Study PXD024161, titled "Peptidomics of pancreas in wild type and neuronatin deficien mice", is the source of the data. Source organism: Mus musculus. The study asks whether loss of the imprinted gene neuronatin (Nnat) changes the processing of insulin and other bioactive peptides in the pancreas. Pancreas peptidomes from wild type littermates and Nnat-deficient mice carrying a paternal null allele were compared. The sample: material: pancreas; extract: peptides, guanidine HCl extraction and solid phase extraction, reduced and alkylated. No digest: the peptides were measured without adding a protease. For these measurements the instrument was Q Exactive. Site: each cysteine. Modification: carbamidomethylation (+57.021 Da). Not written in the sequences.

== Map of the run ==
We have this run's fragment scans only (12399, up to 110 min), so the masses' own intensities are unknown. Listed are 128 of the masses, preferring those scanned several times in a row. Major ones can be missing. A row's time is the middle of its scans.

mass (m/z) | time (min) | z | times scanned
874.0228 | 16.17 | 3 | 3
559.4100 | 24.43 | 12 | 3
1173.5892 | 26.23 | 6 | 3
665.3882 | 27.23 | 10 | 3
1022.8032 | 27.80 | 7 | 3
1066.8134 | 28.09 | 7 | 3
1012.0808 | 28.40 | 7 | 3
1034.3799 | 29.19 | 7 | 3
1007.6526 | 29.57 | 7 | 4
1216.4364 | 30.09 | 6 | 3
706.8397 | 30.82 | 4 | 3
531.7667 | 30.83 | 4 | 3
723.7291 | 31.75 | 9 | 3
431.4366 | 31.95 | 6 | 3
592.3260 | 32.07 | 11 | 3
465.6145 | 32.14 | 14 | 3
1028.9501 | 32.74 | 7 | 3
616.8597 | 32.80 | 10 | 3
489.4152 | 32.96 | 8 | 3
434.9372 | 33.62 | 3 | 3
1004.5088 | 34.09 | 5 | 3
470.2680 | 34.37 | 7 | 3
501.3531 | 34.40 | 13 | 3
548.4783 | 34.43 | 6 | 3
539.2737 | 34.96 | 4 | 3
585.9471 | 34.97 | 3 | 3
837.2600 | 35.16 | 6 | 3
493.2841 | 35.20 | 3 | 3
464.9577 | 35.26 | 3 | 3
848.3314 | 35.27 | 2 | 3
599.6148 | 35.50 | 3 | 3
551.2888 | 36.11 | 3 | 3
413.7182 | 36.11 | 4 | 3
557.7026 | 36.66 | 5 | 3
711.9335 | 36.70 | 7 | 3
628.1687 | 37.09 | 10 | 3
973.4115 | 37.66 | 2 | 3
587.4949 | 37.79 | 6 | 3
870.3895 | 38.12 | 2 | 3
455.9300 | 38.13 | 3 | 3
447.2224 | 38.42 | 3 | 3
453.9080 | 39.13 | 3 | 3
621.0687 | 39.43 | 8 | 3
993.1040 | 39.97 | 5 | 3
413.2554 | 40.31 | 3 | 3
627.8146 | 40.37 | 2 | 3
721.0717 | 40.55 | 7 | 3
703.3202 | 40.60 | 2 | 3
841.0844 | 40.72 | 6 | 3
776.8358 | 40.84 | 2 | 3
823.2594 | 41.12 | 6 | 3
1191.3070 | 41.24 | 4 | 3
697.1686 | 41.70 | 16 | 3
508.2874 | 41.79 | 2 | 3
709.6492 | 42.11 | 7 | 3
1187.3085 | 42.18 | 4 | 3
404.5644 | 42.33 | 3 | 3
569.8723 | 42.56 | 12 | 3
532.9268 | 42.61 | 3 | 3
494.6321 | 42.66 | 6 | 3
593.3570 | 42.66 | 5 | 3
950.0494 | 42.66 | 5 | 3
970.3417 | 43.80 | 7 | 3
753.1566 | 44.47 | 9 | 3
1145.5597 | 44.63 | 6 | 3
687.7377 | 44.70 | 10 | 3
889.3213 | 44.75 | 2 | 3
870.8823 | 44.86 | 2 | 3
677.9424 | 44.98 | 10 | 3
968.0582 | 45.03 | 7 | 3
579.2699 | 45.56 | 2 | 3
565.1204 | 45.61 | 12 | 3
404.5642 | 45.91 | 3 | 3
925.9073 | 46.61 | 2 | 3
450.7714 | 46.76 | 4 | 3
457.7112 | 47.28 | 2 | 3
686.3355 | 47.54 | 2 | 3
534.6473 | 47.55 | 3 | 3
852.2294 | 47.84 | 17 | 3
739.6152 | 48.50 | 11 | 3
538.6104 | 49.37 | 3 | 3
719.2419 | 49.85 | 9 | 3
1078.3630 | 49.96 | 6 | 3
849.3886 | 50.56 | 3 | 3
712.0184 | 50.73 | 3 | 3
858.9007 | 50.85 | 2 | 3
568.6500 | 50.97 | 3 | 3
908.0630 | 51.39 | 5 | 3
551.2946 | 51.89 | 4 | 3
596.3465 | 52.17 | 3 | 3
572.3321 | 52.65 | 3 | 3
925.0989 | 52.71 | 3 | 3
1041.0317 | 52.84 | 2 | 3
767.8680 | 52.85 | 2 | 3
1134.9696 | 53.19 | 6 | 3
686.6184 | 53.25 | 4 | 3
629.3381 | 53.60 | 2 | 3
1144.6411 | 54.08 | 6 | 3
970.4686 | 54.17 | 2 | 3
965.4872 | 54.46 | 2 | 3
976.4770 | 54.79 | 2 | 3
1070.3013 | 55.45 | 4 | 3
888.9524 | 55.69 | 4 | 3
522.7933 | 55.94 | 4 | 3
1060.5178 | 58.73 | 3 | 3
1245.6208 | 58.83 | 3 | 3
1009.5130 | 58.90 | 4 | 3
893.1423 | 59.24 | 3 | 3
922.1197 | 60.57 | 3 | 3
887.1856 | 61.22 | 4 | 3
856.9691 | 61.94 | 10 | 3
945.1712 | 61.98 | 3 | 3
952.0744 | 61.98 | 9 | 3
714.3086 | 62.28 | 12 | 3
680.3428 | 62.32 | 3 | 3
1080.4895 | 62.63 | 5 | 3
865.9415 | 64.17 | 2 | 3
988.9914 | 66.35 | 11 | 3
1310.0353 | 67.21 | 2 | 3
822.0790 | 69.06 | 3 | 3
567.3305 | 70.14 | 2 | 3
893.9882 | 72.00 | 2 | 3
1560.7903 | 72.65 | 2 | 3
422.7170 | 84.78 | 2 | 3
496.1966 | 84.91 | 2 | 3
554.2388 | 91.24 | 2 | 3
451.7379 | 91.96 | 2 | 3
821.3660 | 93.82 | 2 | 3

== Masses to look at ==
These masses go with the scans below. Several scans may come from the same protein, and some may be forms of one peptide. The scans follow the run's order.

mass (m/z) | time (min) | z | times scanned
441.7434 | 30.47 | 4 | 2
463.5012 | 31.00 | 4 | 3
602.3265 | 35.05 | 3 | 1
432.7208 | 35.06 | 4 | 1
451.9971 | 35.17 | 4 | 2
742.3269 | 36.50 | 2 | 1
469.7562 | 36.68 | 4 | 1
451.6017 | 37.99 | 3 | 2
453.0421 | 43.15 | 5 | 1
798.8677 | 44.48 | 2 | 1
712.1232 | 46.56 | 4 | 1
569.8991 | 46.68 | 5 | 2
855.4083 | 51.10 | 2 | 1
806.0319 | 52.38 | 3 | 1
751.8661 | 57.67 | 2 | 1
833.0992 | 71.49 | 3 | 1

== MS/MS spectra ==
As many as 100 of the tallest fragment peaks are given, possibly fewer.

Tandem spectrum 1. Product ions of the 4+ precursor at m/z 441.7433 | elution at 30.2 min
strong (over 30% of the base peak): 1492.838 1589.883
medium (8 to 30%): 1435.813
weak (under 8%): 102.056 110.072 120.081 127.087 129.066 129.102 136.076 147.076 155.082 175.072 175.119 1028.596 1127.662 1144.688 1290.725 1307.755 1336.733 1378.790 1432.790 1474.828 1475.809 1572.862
Matched peaks:
1589.883 → y15
1492.838 → y14
1435.813 → y13
1475.809 → y14-NH3
147.076 → a2
1307.755 → y11
175.072 → b2
1572.862 → y15-NH3
1127.662 → y10-NH3
1290.725 → y11-NH3
1028.596 → y9-NH3
136.076 → immonium Y
129.066 → GA internal
1144.688 → y10
1378.790 → y12
155.082 → PG internal
1474.828 → y14-H2O
127.087 → PG-CO internal
175.119 → y1
ID: SSPGGAYVTRSSAVRLR (prob. 0.90)
Source protein: Vimentin (Vim, P20152)

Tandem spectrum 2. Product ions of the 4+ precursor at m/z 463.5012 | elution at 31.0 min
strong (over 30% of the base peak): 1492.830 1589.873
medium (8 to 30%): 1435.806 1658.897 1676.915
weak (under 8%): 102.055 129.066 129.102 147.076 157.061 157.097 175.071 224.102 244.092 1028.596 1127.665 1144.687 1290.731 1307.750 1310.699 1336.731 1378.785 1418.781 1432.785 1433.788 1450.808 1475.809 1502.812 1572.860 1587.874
Relative to scan 1, the neutral mass is about 87.03 Da heavier. Shared peaks include scan 1's b2, y10, y11, y12, y13, y14 and y15.
Matched peaks:
1589.873 → y15
1492.830 → y14
1676.915 → y16
1435.806 → y13
1658.897 → y16-H2O
1475.809 → y14-NH3
1572.860 → y15-NH3
1307.750 → y11
157.061 → b2-H2O
147.076 → a2
244.092 → b3-H2O
1378.785 → y12
175.071 → b2
1290.731 → y11-NH3
1127.665 → y10-NH3
1418.781 → y13-NH3
1028.596 → y9-NH3
1144.687 → y10
129.066 → GA internal
ID: SSSPGGAYVTRSSAVRLR (prob. 0.90)
Source protein: Vimentin (Vim, P20152)

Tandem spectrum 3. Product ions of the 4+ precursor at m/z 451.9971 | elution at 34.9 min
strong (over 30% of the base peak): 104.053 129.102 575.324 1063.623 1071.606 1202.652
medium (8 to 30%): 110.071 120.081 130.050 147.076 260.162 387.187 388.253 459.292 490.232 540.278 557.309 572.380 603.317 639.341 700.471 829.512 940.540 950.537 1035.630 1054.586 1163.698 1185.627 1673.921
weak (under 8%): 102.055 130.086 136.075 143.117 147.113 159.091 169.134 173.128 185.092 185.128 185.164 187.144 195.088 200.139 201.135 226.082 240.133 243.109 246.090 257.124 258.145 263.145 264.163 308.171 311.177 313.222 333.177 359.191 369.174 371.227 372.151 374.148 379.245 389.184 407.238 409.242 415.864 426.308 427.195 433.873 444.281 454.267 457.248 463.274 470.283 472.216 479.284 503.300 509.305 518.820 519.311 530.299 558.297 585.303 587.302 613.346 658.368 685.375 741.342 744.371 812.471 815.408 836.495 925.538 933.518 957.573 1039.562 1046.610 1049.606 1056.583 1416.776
Matched peaks:
1202.652 → y10
1071.606 → y9
104.053 → immonium M
575.324 → a5
147.076 → y1
490.232 → b4
940.540 → y8-NH3
459.292 → y4
1054.586 → y9-NH3
1673.921 → y14
1185.627 → y10-NH3
260.162 → y2
572.380 → y5
130.050 → y1-NH3
603.317 → b5
700.471 → y6
388.253 → y3
829.512 → y7
240.133 → KE-H2O internal
472.216 → b4-H2O
243.109 → NQ internal
585.303 → b5-H2O
246.090 → MN internal
200.139 → AK internal
470.283 → y8-H2O++
102.055 → immonium E
258.145 → KE internal
479.284 → y8++
359.191 → KET internal
1416.776 → y12
389.184 → b3
313.222 → KLA internal
374.148 → MNQ internal
372.151 → NQE internal
426.308 → LAKL internal
185.128 → LA internal
957.573 → y8
658.368 → y11++
371.227 → y3-NH3
ID: MKETIMNQEKLAKLQ (prob. 0.99)
Source protein: Transcription factor BTF3 (Btf3, Q64152)

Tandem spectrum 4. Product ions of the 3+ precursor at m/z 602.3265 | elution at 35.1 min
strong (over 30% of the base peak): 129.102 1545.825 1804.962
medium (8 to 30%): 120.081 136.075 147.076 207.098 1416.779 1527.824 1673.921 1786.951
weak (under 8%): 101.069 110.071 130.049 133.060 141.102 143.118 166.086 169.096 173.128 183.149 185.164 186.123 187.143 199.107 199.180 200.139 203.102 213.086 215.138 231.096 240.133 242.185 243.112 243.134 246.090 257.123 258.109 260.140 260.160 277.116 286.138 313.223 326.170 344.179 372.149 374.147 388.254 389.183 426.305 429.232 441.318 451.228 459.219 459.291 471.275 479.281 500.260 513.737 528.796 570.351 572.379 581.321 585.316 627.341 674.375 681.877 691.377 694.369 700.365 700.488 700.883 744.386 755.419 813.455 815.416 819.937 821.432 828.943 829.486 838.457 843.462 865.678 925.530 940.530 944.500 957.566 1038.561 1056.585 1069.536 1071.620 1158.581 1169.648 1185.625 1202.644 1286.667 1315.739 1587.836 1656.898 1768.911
The same neutral mass as scan 3, in a different charge state and at about the same time. Recurring here: scan 3's y4, y5, y8, y8++, y9, y10, y12 and y14.
Matched peaks:
1804.962 → p
1545.825 → b13
1673.921 → y14
1416.779 → y12
1527.824 → b13-H2O
147.076 → y1
1071.620 → y9
130.049 → y1-NH3
1656.898 → y14-NH3
1315.739 → y11
260.160 → y2
389.183 → b3
459.291 → y4
388.254 → y3
1185.625 → y10-NH3
101.069 → immonium Q
572.379 → y5
700.365 → b12-H2O++
260.140 → b2
326.170 → ETI-H2O internal
1202.644 → y10
344.179 → ETI internal
828.943 → y14-NH3++
243.134 → y2-NH3
426.305 → LAKL internal
243.112 → b2-NH3
940.530 → y8-NH3
585.316 → b5-H2O
957.566 → y8
313.223 → KLA internal
821.432 → b14-NH3++
374.147 → MNQ internal
441.318 → KLAK internal
372.149 → NQE internal
479.281 → y8++
ID: MKETIMNQEKLAKLQ (prob. 0.99)
Source protein: Transcription factor BTF3 (Btf3, Q64152)

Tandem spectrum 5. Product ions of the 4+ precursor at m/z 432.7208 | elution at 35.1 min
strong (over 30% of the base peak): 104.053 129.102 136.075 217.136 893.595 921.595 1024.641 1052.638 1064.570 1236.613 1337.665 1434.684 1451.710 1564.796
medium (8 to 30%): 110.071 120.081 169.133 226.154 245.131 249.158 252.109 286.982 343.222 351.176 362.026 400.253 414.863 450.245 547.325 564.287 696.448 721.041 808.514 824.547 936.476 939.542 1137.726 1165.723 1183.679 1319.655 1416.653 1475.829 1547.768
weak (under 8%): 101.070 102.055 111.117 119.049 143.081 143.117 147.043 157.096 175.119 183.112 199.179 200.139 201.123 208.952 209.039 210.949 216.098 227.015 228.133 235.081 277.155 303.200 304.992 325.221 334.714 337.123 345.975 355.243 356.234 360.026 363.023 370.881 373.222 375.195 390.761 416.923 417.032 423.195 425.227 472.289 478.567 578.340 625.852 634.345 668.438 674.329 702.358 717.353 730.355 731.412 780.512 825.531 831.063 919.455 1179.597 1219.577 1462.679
Matched peaks:
1337.665 → y11
136.075 → immonium Y
1451.710 → y12
1236.613 → y10
1434.684 → y12-NH3
1064.570 → y8
1564.796 → y13
120.081 → immonium F
936.476 → y7
249.158 → a2
1547.768 → y13-NH3
1319.655 → y11-H2O
1179.597 → y9
425.227 → y6++
919.455 → y7-NH3
175.119 → y1
717.353 → y12-H2O++
277.155 → b2
ID: YLNTGDKSNFARWR (prob. 0.99)
Source protein: Pancreatic triacylglycerol lipase (Pnlip, Q6P8U6)

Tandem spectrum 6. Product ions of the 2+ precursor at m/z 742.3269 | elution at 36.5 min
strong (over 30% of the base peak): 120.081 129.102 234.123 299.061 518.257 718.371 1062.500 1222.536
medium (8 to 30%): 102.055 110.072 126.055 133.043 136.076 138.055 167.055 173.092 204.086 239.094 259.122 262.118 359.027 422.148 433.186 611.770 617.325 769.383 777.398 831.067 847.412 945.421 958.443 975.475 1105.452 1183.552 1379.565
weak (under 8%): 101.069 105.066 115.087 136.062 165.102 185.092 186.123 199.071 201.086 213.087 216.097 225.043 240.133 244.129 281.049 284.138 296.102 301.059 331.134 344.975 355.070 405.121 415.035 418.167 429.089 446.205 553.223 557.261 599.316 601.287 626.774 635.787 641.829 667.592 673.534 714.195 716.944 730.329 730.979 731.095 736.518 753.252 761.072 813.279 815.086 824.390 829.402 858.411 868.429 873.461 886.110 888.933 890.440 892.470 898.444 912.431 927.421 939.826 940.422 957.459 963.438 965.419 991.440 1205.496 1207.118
Matched peaks:
1222.536 → y10
1062.500 → y9
234.123 → a2
718.371 → y6
120.081 → immonium F
518.257 → y4
847.412 → y7
975.475 → y8
133.043 → immonium C(cam)
422.148 → b3
262.118 → b2
958.443 → y8-NH3
617.325 → y5
102.055 → immonium E
611.770 → y10++
829.402 → y7-H2O
101.069 → immonium Q
216.097 → SQ internal
1205.496 → y10-NH3
405.121 → b3-NH3
957.459 → y8-H2O
599.316 → y5-H2O
ID: NFCSQETVREDV (prob. 0.99)
Source protein: Pancreatic triacylglycerol lipase (Pnlip, Q6P8U6)

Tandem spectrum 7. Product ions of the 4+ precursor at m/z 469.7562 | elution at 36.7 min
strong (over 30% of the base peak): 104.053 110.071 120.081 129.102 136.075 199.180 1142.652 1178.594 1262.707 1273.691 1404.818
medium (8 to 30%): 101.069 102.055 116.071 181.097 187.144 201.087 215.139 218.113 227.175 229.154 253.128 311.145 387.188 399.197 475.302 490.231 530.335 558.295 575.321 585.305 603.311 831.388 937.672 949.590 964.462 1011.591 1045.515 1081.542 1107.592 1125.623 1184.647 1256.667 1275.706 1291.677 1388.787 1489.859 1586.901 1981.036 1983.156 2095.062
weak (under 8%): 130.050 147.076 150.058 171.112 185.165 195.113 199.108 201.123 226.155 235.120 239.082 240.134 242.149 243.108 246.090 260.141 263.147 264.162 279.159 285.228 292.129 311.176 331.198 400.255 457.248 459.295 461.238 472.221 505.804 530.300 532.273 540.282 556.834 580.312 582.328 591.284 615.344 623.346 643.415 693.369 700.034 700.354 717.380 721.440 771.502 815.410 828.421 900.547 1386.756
Against scan 3, this peptide measures about 71.04 Da heavier. Shared peaks include that scan's b4 and b5. Moved by the same mass: that scan's y1 to 218.113 (y2 here), y2 to 331.198 (y3 here), y3 to 459.295 (y4 here), y4 to 530.335 (y5 here), y5 to 643.415 (y6 here).
Matched peaks:
1273.691 → y11
1142.652 → y10
104.053 → immonium M
575.321 → a5
1256.667 → y11-NH3
490.231 → b4
831.388 → b7-NH3
1125.623 → y10-NH3
603.311 → b5
1011.591 → y9-NH3
102.055 → immonium E
585.305 → b5-H2O
530.335 → y5
101.069 → immonium Q
218.113 → y2
201.087 → y2-NH3
459.295 → y4
582.328 → y15+++
643.415 → y6
1386.756 → y12
472.221 → b4-H2O
771.502 → y7
260.141 → b2
505.804 → y9-H2O++
700.354 → b12-H2O++
331.198 → y3
900.547 → y8
ID: MKETIMNQEKLAKLQA (prob. 0.99)
Source protein: Transcription factor BTF3 (Btf3, Q64152)

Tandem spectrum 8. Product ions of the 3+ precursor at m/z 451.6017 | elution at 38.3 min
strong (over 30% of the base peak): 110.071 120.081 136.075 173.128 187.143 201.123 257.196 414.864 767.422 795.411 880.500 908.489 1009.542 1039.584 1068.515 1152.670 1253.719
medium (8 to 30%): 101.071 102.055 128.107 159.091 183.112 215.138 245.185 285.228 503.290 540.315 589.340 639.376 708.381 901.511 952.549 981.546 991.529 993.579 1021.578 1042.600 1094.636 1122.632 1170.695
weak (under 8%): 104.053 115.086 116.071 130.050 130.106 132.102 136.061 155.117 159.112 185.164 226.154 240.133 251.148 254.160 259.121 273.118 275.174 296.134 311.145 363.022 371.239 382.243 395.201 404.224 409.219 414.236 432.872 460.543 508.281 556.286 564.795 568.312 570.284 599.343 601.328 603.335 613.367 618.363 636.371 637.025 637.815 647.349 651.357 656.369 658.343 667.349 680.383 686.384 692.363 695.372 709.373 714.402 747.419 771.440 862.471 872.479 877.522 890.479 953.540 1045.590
Matched peaks:
1039.584 → y10
173.128 → a2
1253.719 → y12
1152.670 → y11
201.123 → b2
110.071 → immonium H
952.549 → y9
1021.578 → y10-H2O
540.315 → y5
183.112 → b2-H2O
245.185 → y2
639.376 → y6
101.071 → immonium Q
296.134 → TGH internal
877.522 → y8-H2O
132.102 → y1
409.219 → TGHI internal
618.363 → y12-H2O++
714.402 → b7
273.118 → SGQ internal
568.312 → b6-H2O
395.201 → VTGH internal
953.540 → b10-H2O
382.243 → y3
ID: VTLSGQKVTGHIL (prob. 0.99)
Source protein: Pancreatic triacylglycerol lipase (Pnlip, Q6P8U6)

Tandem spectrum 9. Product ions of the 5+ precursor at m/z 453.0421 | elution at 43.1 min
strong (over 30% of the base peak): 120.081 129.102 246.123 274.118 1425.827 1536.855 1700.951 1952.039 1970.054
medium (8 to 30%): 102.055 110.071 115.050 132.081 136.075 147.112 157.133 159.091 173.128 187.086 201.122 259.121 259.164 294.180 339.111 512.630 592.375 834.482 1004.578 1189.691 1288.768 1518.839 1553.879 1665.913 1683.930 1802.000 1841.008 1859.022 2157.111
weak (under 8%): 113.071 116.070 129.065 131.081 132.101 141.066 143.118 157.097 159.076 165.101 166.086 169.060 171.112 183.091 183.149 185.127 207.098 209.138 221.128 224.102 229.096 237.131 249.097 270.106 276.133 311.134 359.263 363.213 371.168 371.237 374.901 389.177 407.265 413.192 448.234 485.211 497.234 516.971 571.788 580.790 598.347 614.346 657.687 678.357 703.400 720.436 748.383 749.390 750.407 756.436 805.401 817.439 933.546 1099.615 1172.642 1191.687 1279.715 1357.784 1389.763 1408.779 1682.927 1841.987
Matched peaks:
1970.054 → y18-H2O
246.123 → a2
1536.855 → y14-NH3
1425.827 → y13
120.081 → immonium F
129.102 → y1-H2O
1700.951 → y15
274.118 → b2
1189.691 → y11
1802.000 → y16
834.482 → y7
1841.008 → y17-H2O
110.071 → immonium H
1288.768 → y12
1859.022 → y17
2157.111 → y19-NH3
159.091 → immonium W
1004.578 → y9
592.375 → y5
147.112 → y1
294.180 → y2
102.055 → immonium E
1683.930 → y15-NH3
1553.879 → y14
1841.987 → y17-NH3
143.118 → AV-CO internal
159.076 → GT internal
407.265 → y3
131.081 → GT-CO internal
157.097 → VG internal
276.133 → FQ internal
933.546 → y8
141.066 → GT-H2O internal
720.436 → y6
171.112 → AV internal
413.192 → FQH internal
ID: SWEGTFQHVGKAVNQGKIFK (prob. 0.99)
Source protein: Elongation factor 1-gamma (Eef1g, Q9D8N0)

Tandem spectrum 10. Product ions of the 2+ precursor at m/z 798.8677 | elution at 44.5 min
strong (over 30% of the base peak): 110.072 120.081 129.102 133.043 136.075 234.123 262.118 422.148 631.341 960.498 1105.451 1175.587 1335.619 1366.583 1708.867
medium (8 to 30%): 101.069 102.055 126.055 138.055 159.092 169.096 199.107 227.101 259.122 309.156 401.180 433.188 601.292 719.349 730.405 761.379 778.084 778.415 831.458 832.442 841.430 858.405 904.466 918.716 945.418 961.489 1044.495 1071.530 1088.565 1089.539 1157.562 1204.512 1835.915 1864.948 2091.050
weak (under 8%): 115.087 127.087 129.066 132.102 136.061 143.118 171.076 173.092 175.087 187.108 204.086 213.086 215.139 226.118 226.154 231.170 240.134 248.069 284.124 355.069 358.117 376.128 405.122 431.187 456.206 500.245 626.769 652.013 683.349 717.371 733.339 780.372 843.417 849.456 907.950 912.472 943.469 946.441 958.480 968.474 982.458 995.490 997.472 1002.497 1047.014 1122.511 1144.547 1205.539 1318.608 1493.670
Relative to scan 6, the neutral mass is about 113.08 Da heavier. Recurring here: that scan's b2 and b3. Shifted by that mass: that scan's y4 to 631.341 (y5 here), y5 to 730.405 (y6 here), y6 to 831.458 (y7 here), y7 to 960.498 (y8 here), y8 to 1088.565 (y9 here).
Matched peaks:
234.123 → a2
1175.587 → y10
1335.619 → y11
120.081 → immonium F
631.341 → y5
262.118 → b2
960.498 → y8
422.148 → b3
133.043 → immonium C(cam)
831.458 → y7
1088.565 → y9
102.055 → immonium E
730.405 → y6
1071.530 → y9-NH3
401.180 → RED internal
101.069 → immonium Q
405.122 → b3-NH3
231.170 → y2
132.102 → y1
248.069 → CS internal
376.128 → CSQ internal
943.469 → y8-NH3
733.339 → y12-NH3++
500.245 → VRED internal
358.117 → CSQ-H2O internal
ID: NFCSQETVREDVL (prob. 0.99)
Source protein: Pancreatic triacylglycerol lipase (Pnlip, Q6P8U6)

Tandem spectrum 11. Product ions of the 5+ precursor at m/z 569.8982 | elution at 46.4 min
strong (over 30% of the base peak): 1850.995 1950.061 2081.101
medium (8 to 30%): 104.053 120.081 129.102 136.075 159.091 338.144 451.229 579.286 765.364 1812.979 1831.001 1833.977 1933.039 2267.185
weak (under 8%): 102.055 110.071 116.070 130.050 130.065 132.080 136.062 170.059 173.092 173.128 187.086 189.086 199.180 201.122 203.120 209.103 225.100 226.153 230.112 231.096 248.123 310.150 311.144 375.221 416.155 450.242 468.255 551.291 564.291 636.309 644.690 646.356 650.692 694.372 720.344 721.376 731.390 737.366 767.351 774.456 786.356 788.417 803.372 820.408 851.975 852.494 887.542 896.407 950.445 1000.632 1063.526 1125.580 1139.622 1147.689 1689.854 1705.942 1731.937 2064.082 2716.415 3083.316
Matched peaks:
1950.061 → y16
2081.101 → y17
1850.995 → y15
579.286 → b5
159.091 → immonium W
2267.185 → y18
765.364 → b6
1933.039 → y16-NH3
1833.977 → y15-NH3
120.081 → immonium F
338.144 → b3
451.229 → b4
104.053 → immonium M
887.542 → y7
2716.415 → y22
737.366 → a6
2064.082 → y17-NH3
110.071 → immonium H
650.692 → y16+++
774.456 → y6
1147.689 → y9
102.055 → a1
896.407 → b7
646.356 → y5
1125.580 → y18-NH3++
130.050 → b1
694.372 → y17+++
230.112 → y2-H2O
209.103 → AH internal
231.096 → y2-NH3
248.123 → y2
310.150 → a3
450.242 → AHLQ internal
173.092 → a2
551.291 → a5
ID: (ac)-SAHLQWMVVRNCSSFLIKRNKQT (prob. 0.99)
Source protein: Large ribosomal subunit protein eL28 (Rpl28, P41105)

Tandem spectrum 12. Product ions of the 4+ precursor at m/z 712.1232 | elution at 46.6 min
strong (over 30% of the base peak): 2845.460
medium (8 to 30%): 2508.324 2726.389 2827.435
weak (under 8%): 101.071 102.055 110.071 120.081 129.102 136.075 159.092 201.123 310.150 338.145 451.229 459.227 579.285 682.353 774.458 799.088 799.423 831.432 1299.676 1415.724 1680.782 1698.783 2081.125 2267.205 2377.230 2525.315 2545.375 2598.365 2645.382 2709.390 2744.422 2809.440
Same neutral mass as scan 11, at another charge and at about the same time. The peaks in common include scan 11's b3, b4, b5, y6, y17 and y18.
Matched peaks:
2845.460 → p
2508.324 → y20
2726.389 → b22
2645.382 → y21
2709.390 → b22-NH3
110.071 → immonium H
120.081 → immonium F
2377.230 → y19-H2O
338.145 → b3
2598.365 → b21
2267.205 → y18
799.423 → y19+++ M+1
1680.782 → b14-H2O
451.229 → b4
774.458 → y6
1698.783 → b14
1299.676 → b21++
310.150 → a3
579.285 → b5
102.055 → a1
2081.125 → y17
101.071 → immonium Q
799.088 → y19+++
159.092 → immonium W
ID: (ac)-SAHLQWMVVRNCSSFLIKRNKQT (prob. 0.90)
Source protein: Large ribosomal subunit protein eL28 (Rpl28, P41105)

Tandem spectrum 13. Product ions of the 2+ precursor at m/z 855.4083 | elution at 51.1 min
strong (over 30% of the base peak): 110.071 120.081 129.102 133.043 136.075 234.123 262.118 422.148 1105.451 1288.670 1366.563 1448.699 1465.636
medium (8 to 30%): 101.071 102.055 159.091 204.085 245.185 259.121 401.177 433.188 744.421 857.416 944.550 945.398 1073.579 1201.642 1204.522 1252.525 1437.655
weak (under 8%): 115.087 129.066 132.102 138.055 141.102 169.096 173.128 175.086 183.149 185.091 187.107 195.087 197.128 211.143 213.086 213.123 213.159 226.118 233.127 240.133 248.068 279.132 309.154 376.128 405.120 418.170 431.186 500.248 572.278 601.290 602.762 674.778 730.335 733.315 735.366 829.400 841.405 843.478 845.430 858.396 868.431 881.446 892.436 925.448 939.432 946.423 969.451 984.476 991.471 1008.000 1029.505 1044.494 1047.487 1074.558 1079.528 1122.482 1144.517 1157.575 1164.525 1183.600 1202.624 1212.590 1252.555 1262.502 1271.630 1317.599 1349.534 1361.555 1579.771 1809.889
Relative to scan 10, this peptide measures about 113.08 Da heavier. Shared peaks include that scan's b2, b3 and y1. Shifted by that mass: scan 10's y5 to 744.421 (y6 here), y8 to 1073.579 (y9 here), y9 to 1201.642 (y10 here), y10 to 1288.670 (y11 here), y11 to 1448.699 (y12 here).
Matched peaks:
1366.563 → b11
234.123 → a2
1288.670 → y11
1448.699 → y12
120.081 → immonium F
1465.636 → b12
262.118 → b2
133.043 → immonium C(cam)
422.148 → b3
245.185 → y2
744.421 → y6
1073.579 → y9
101.071 → immonium Q
1201.642 → y10
401.177 → RED internal
102.055 → immonium E
733.315 → b12++
500.248 → VRED internal
213.159 → VL internal
405.120 → b3-NH3
376.128 → CSQ internal
132.102 → y1
1349.534 → b11-NH3
674.778 → b11-H2O++
248.068 → CS internal
ID: NFCSQETVREDVLL (prob. 0.99)
Source protein: Pancreatic triacylglycerol lipase (Pnlip, Q6P8U6)

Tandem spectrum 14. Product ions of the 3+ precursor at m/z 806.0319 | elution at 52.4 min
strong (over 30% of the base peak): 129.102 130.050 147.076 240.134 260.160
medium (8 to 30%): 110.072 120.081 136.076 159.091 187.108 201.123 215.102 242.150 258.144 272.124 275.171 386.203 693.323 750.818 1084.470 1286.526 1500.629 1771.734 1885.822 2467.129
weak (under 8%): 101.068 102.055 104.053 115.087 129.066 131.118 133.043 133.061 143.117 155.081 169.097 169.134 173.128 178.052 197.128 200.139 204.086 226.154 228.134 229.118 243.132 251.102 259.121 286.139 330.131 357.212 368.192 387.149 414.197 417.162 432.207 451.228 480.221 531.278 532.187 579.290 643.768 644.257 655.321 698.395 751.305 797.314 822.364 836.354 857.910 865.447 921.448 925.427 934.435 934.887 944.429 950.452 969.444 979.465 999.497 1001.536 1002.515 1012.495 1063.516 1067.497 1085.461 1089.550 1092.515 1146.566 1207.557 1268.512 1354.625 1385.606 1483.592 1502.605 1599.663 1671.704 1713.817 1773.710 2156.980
Matched peaks:
147.076 → y1
130.050 → y1-NH3
240.134 → b3-H2O
260.160 → y2
242.150 → y2-H2O
120.081 → immonium F
386.203 → b4
1885.822 → b18
110.072 → immonium H
258.144 → b3
272.124 → DVG internal
579.290 → PGTSHV internal
368.192 → b4-H2O
102.055 → immonium E
387.149 → DVGD internal
243.132 → y2-NH3
432.207 → y4
417.162 → DSDV internal
836.354 → b16++
286.139 → GDL internal
1354.625 → b13
531.278 → y5
480.221 → HVNE internal
934.887 → b18-NH3++
129.066 → y1-H2O
1207.557 → b12
414.197 → y4-H2O
330.131 → DVD internal
1671.704 → b16
ID: GSLQPGTSHVNEFDSDVDVGDLQ (prob. 0.90)
Source protein: Pancreatic triacylglycerol lipase (Pnlip, Q6P8U6)

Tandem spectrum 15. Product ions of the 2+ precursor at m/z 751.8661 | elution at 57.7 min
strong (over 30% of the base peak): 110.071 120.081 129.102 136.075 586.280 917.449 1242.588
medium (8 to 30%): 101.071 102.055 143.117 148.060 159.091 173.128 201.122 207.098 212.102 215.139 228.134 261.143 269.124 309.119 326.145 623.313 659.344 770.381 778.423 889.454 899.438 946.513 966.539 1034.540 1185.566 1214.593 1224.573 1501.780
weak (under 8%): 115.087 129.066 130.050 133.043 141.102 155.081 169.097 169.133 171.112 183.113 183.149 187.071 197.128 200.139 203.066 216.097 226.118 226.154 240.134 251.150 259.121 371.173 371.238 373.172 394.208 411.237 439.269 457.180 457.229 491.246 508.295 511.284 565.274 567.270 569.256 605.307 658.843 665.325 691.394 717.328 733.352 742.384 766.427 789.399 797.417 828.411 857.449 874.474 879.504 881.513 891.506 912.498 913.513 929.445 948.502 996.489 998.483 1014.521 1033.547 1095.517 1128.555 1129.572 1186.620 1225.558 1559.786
Matched peaks:
120.081 → immonium F
917.449 → b8
1242.588 → b12
110.071 → immonium H
586.280 → y6
770.381 → b7
899.438 → b8-H2O
148.060 → y1
102.055 → immonium E
1185.566 → b11
623.313 → b6
326.145 → PNGG internal
261.143 → y2
889.454 → a8
173.128 → a2
201.122 → b2
269.124 → PNG internal
228.134 → GGI internal
1214.593 → a12
1224.573 → b12-H2O
742.384 → a7
130.050 → y1-H2O
240.134 → b3-H2O
733.352 → y7
1225.558 → b12-NH3
605.307 → b6-H2O
569.256 → y6-NH3
1128.555 → b10
183.113 → b2-H2O
996.489 → b9-H2O
ID: TVGHLDFFPNGGIE (prob. 0.99)
Source protein: Pancreatic triacylglycerol lipase (Pnlip, Q6P8U6)

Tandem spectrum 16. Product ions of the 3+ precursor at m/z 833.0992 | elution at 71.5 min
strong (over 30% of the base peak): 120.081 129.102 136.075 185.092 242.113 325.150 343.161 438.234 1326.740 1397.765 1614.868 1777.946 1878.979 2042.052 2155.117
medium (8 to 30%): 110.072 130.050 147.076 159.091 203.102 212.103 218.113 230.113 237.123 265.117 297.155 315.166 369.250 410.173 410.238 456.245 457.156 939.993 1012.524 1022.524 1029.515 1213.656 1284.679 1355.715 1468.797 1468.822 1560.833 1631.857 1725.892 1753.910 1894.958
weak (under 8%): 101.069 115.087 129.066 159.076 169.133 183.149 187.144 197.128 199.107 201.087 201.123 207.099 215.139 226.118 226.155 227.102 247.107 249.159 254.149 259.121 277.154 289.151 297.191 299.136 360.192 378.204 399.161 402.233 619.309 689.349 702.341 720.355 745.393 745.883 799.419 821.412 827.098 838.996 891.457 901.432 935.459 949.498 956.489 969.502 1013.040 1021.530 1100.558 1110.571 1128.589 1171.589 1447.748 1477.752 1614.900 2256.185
Matched peaks:
2042.052 → y17
325.150 → b4-H2O
1614.868 → y14
1878.979 → y16
438.234 → b5-H2O
1777.946 → y15
136.075 → immonium Y
120.081 → immonium F
2155.117 → y18
343.161 → b4
242.113 → b3
185.092 → b2
147.076 → y1
159.091 → immonium W
212.103 → AGT-H2O internal
456.245 → b5
237.123 → YT-CO internal
218.113 → y2
315.166 → a4
130.050 → y1-NH3
230.113 → AGT internal
265.117 → YT internal
1012.524 → y17-H2O++
369.250 → ALIA internal
939.993 → y16++
101.069 → immonium Q
187.144 → TL-CO internal
199.107 → PE-CO internal
289.151 → y3
247.107 → YT-H2O internal
215.139 → TL internal
159.076 → GT internal
1128.589 → y19++
227.102 → PE internal
197.128 → TL-H2O internal
702.341 → b7-H2O
277.154 → LY internal
249.159 → LY-CO internal
619.309 → b6
129.066 → y1-H2O
201.087 → y2-NH3
827.098 → p-H2O+++
378.204 → TLY internal
402.233 → y4
799.419 → y14-NH3++
1021.530 → y17++
2256.185 → y19
360.192 → TLY-H2O internal
720.355 → b7
ID: (ac)-AAGTLYTYPENWRAFKALIAAQ (prob. 0.99)
Source protein: Elongation factor 1-gamma (Eef1g, Q9D8N0)

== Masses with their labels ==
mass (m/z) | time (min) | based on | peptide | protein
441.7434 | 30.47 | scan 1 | SSPGGAYVTRSSAVRLR | Vim
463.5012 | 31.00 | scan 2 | SSSPGGAYVTRSSAVRLR | Vim
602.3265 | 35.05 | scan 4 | MKETIMNQEKLAKLQ | Btf3
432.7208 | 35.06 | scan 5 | YLNTGDKSNFARWR | Pnlip
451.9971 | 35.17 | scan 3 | MKETIMNQEKLAKLQ | Btf3
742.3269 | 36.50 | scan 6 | NFCSQETVREDV | Pnlip
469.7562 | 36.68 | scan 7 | MKETIMNQEKLAKLQA | Btf3
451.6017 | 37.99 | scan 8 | VTLSGQKVTGHIL | Pnlip
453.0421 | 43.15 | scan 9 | SWEGTFQHVGKAVNQGKIFK | Eef1g
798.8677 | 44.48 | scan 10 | NFCSQETVREDVL | Pnlip
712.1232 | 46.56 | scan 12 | (ac)-SAHLQWMVVRNCSSFLIKRNKQT | Rpl28
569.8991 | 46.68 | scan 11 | (ac)-SAHLQWMVVRNCSSFLIKRNKQT | Rpl28
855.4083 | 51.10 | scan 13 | NFCSQETVREDVLL | Pnlip
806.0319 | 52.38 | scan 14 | GSLQPGTSHVNEFDSDVDVGDLQ | Pnlip
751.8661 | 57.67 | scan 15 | TVGHLDFFPNGGIE | Pnlip
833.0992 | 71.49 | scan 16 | (ac)-AAGTLYTYPENWRAFKALIAAQ | Eef1g

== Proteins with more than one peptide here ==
- Scans 1 and 2: 2 peptides of Vimentin (Vim, P20152). These scans cover residues 54-71 of its 466 residues.
- Scans 3, 4 and 7: 2 peptides of Transcription factor BTF3 (Btf3, Q64152). These scans cover residues 43-58 of its 204 residues.
- Scans 5, 6, 8, 10, 13, 14 and 15: 7 peptides of Pancreatic triacylglycerol lipase (Pnlip, Q6P8U6). These scans cover residues 237-250, 343-356, 361-373, 391-413 and 447-460 of its 465 residues.
- Scans 9 and 16: 2 peptides of Elongation factor 1-gamma (Eef1g, Q9D8N0). These scans cover residues 2-23 and 418-437 of its 437 residues.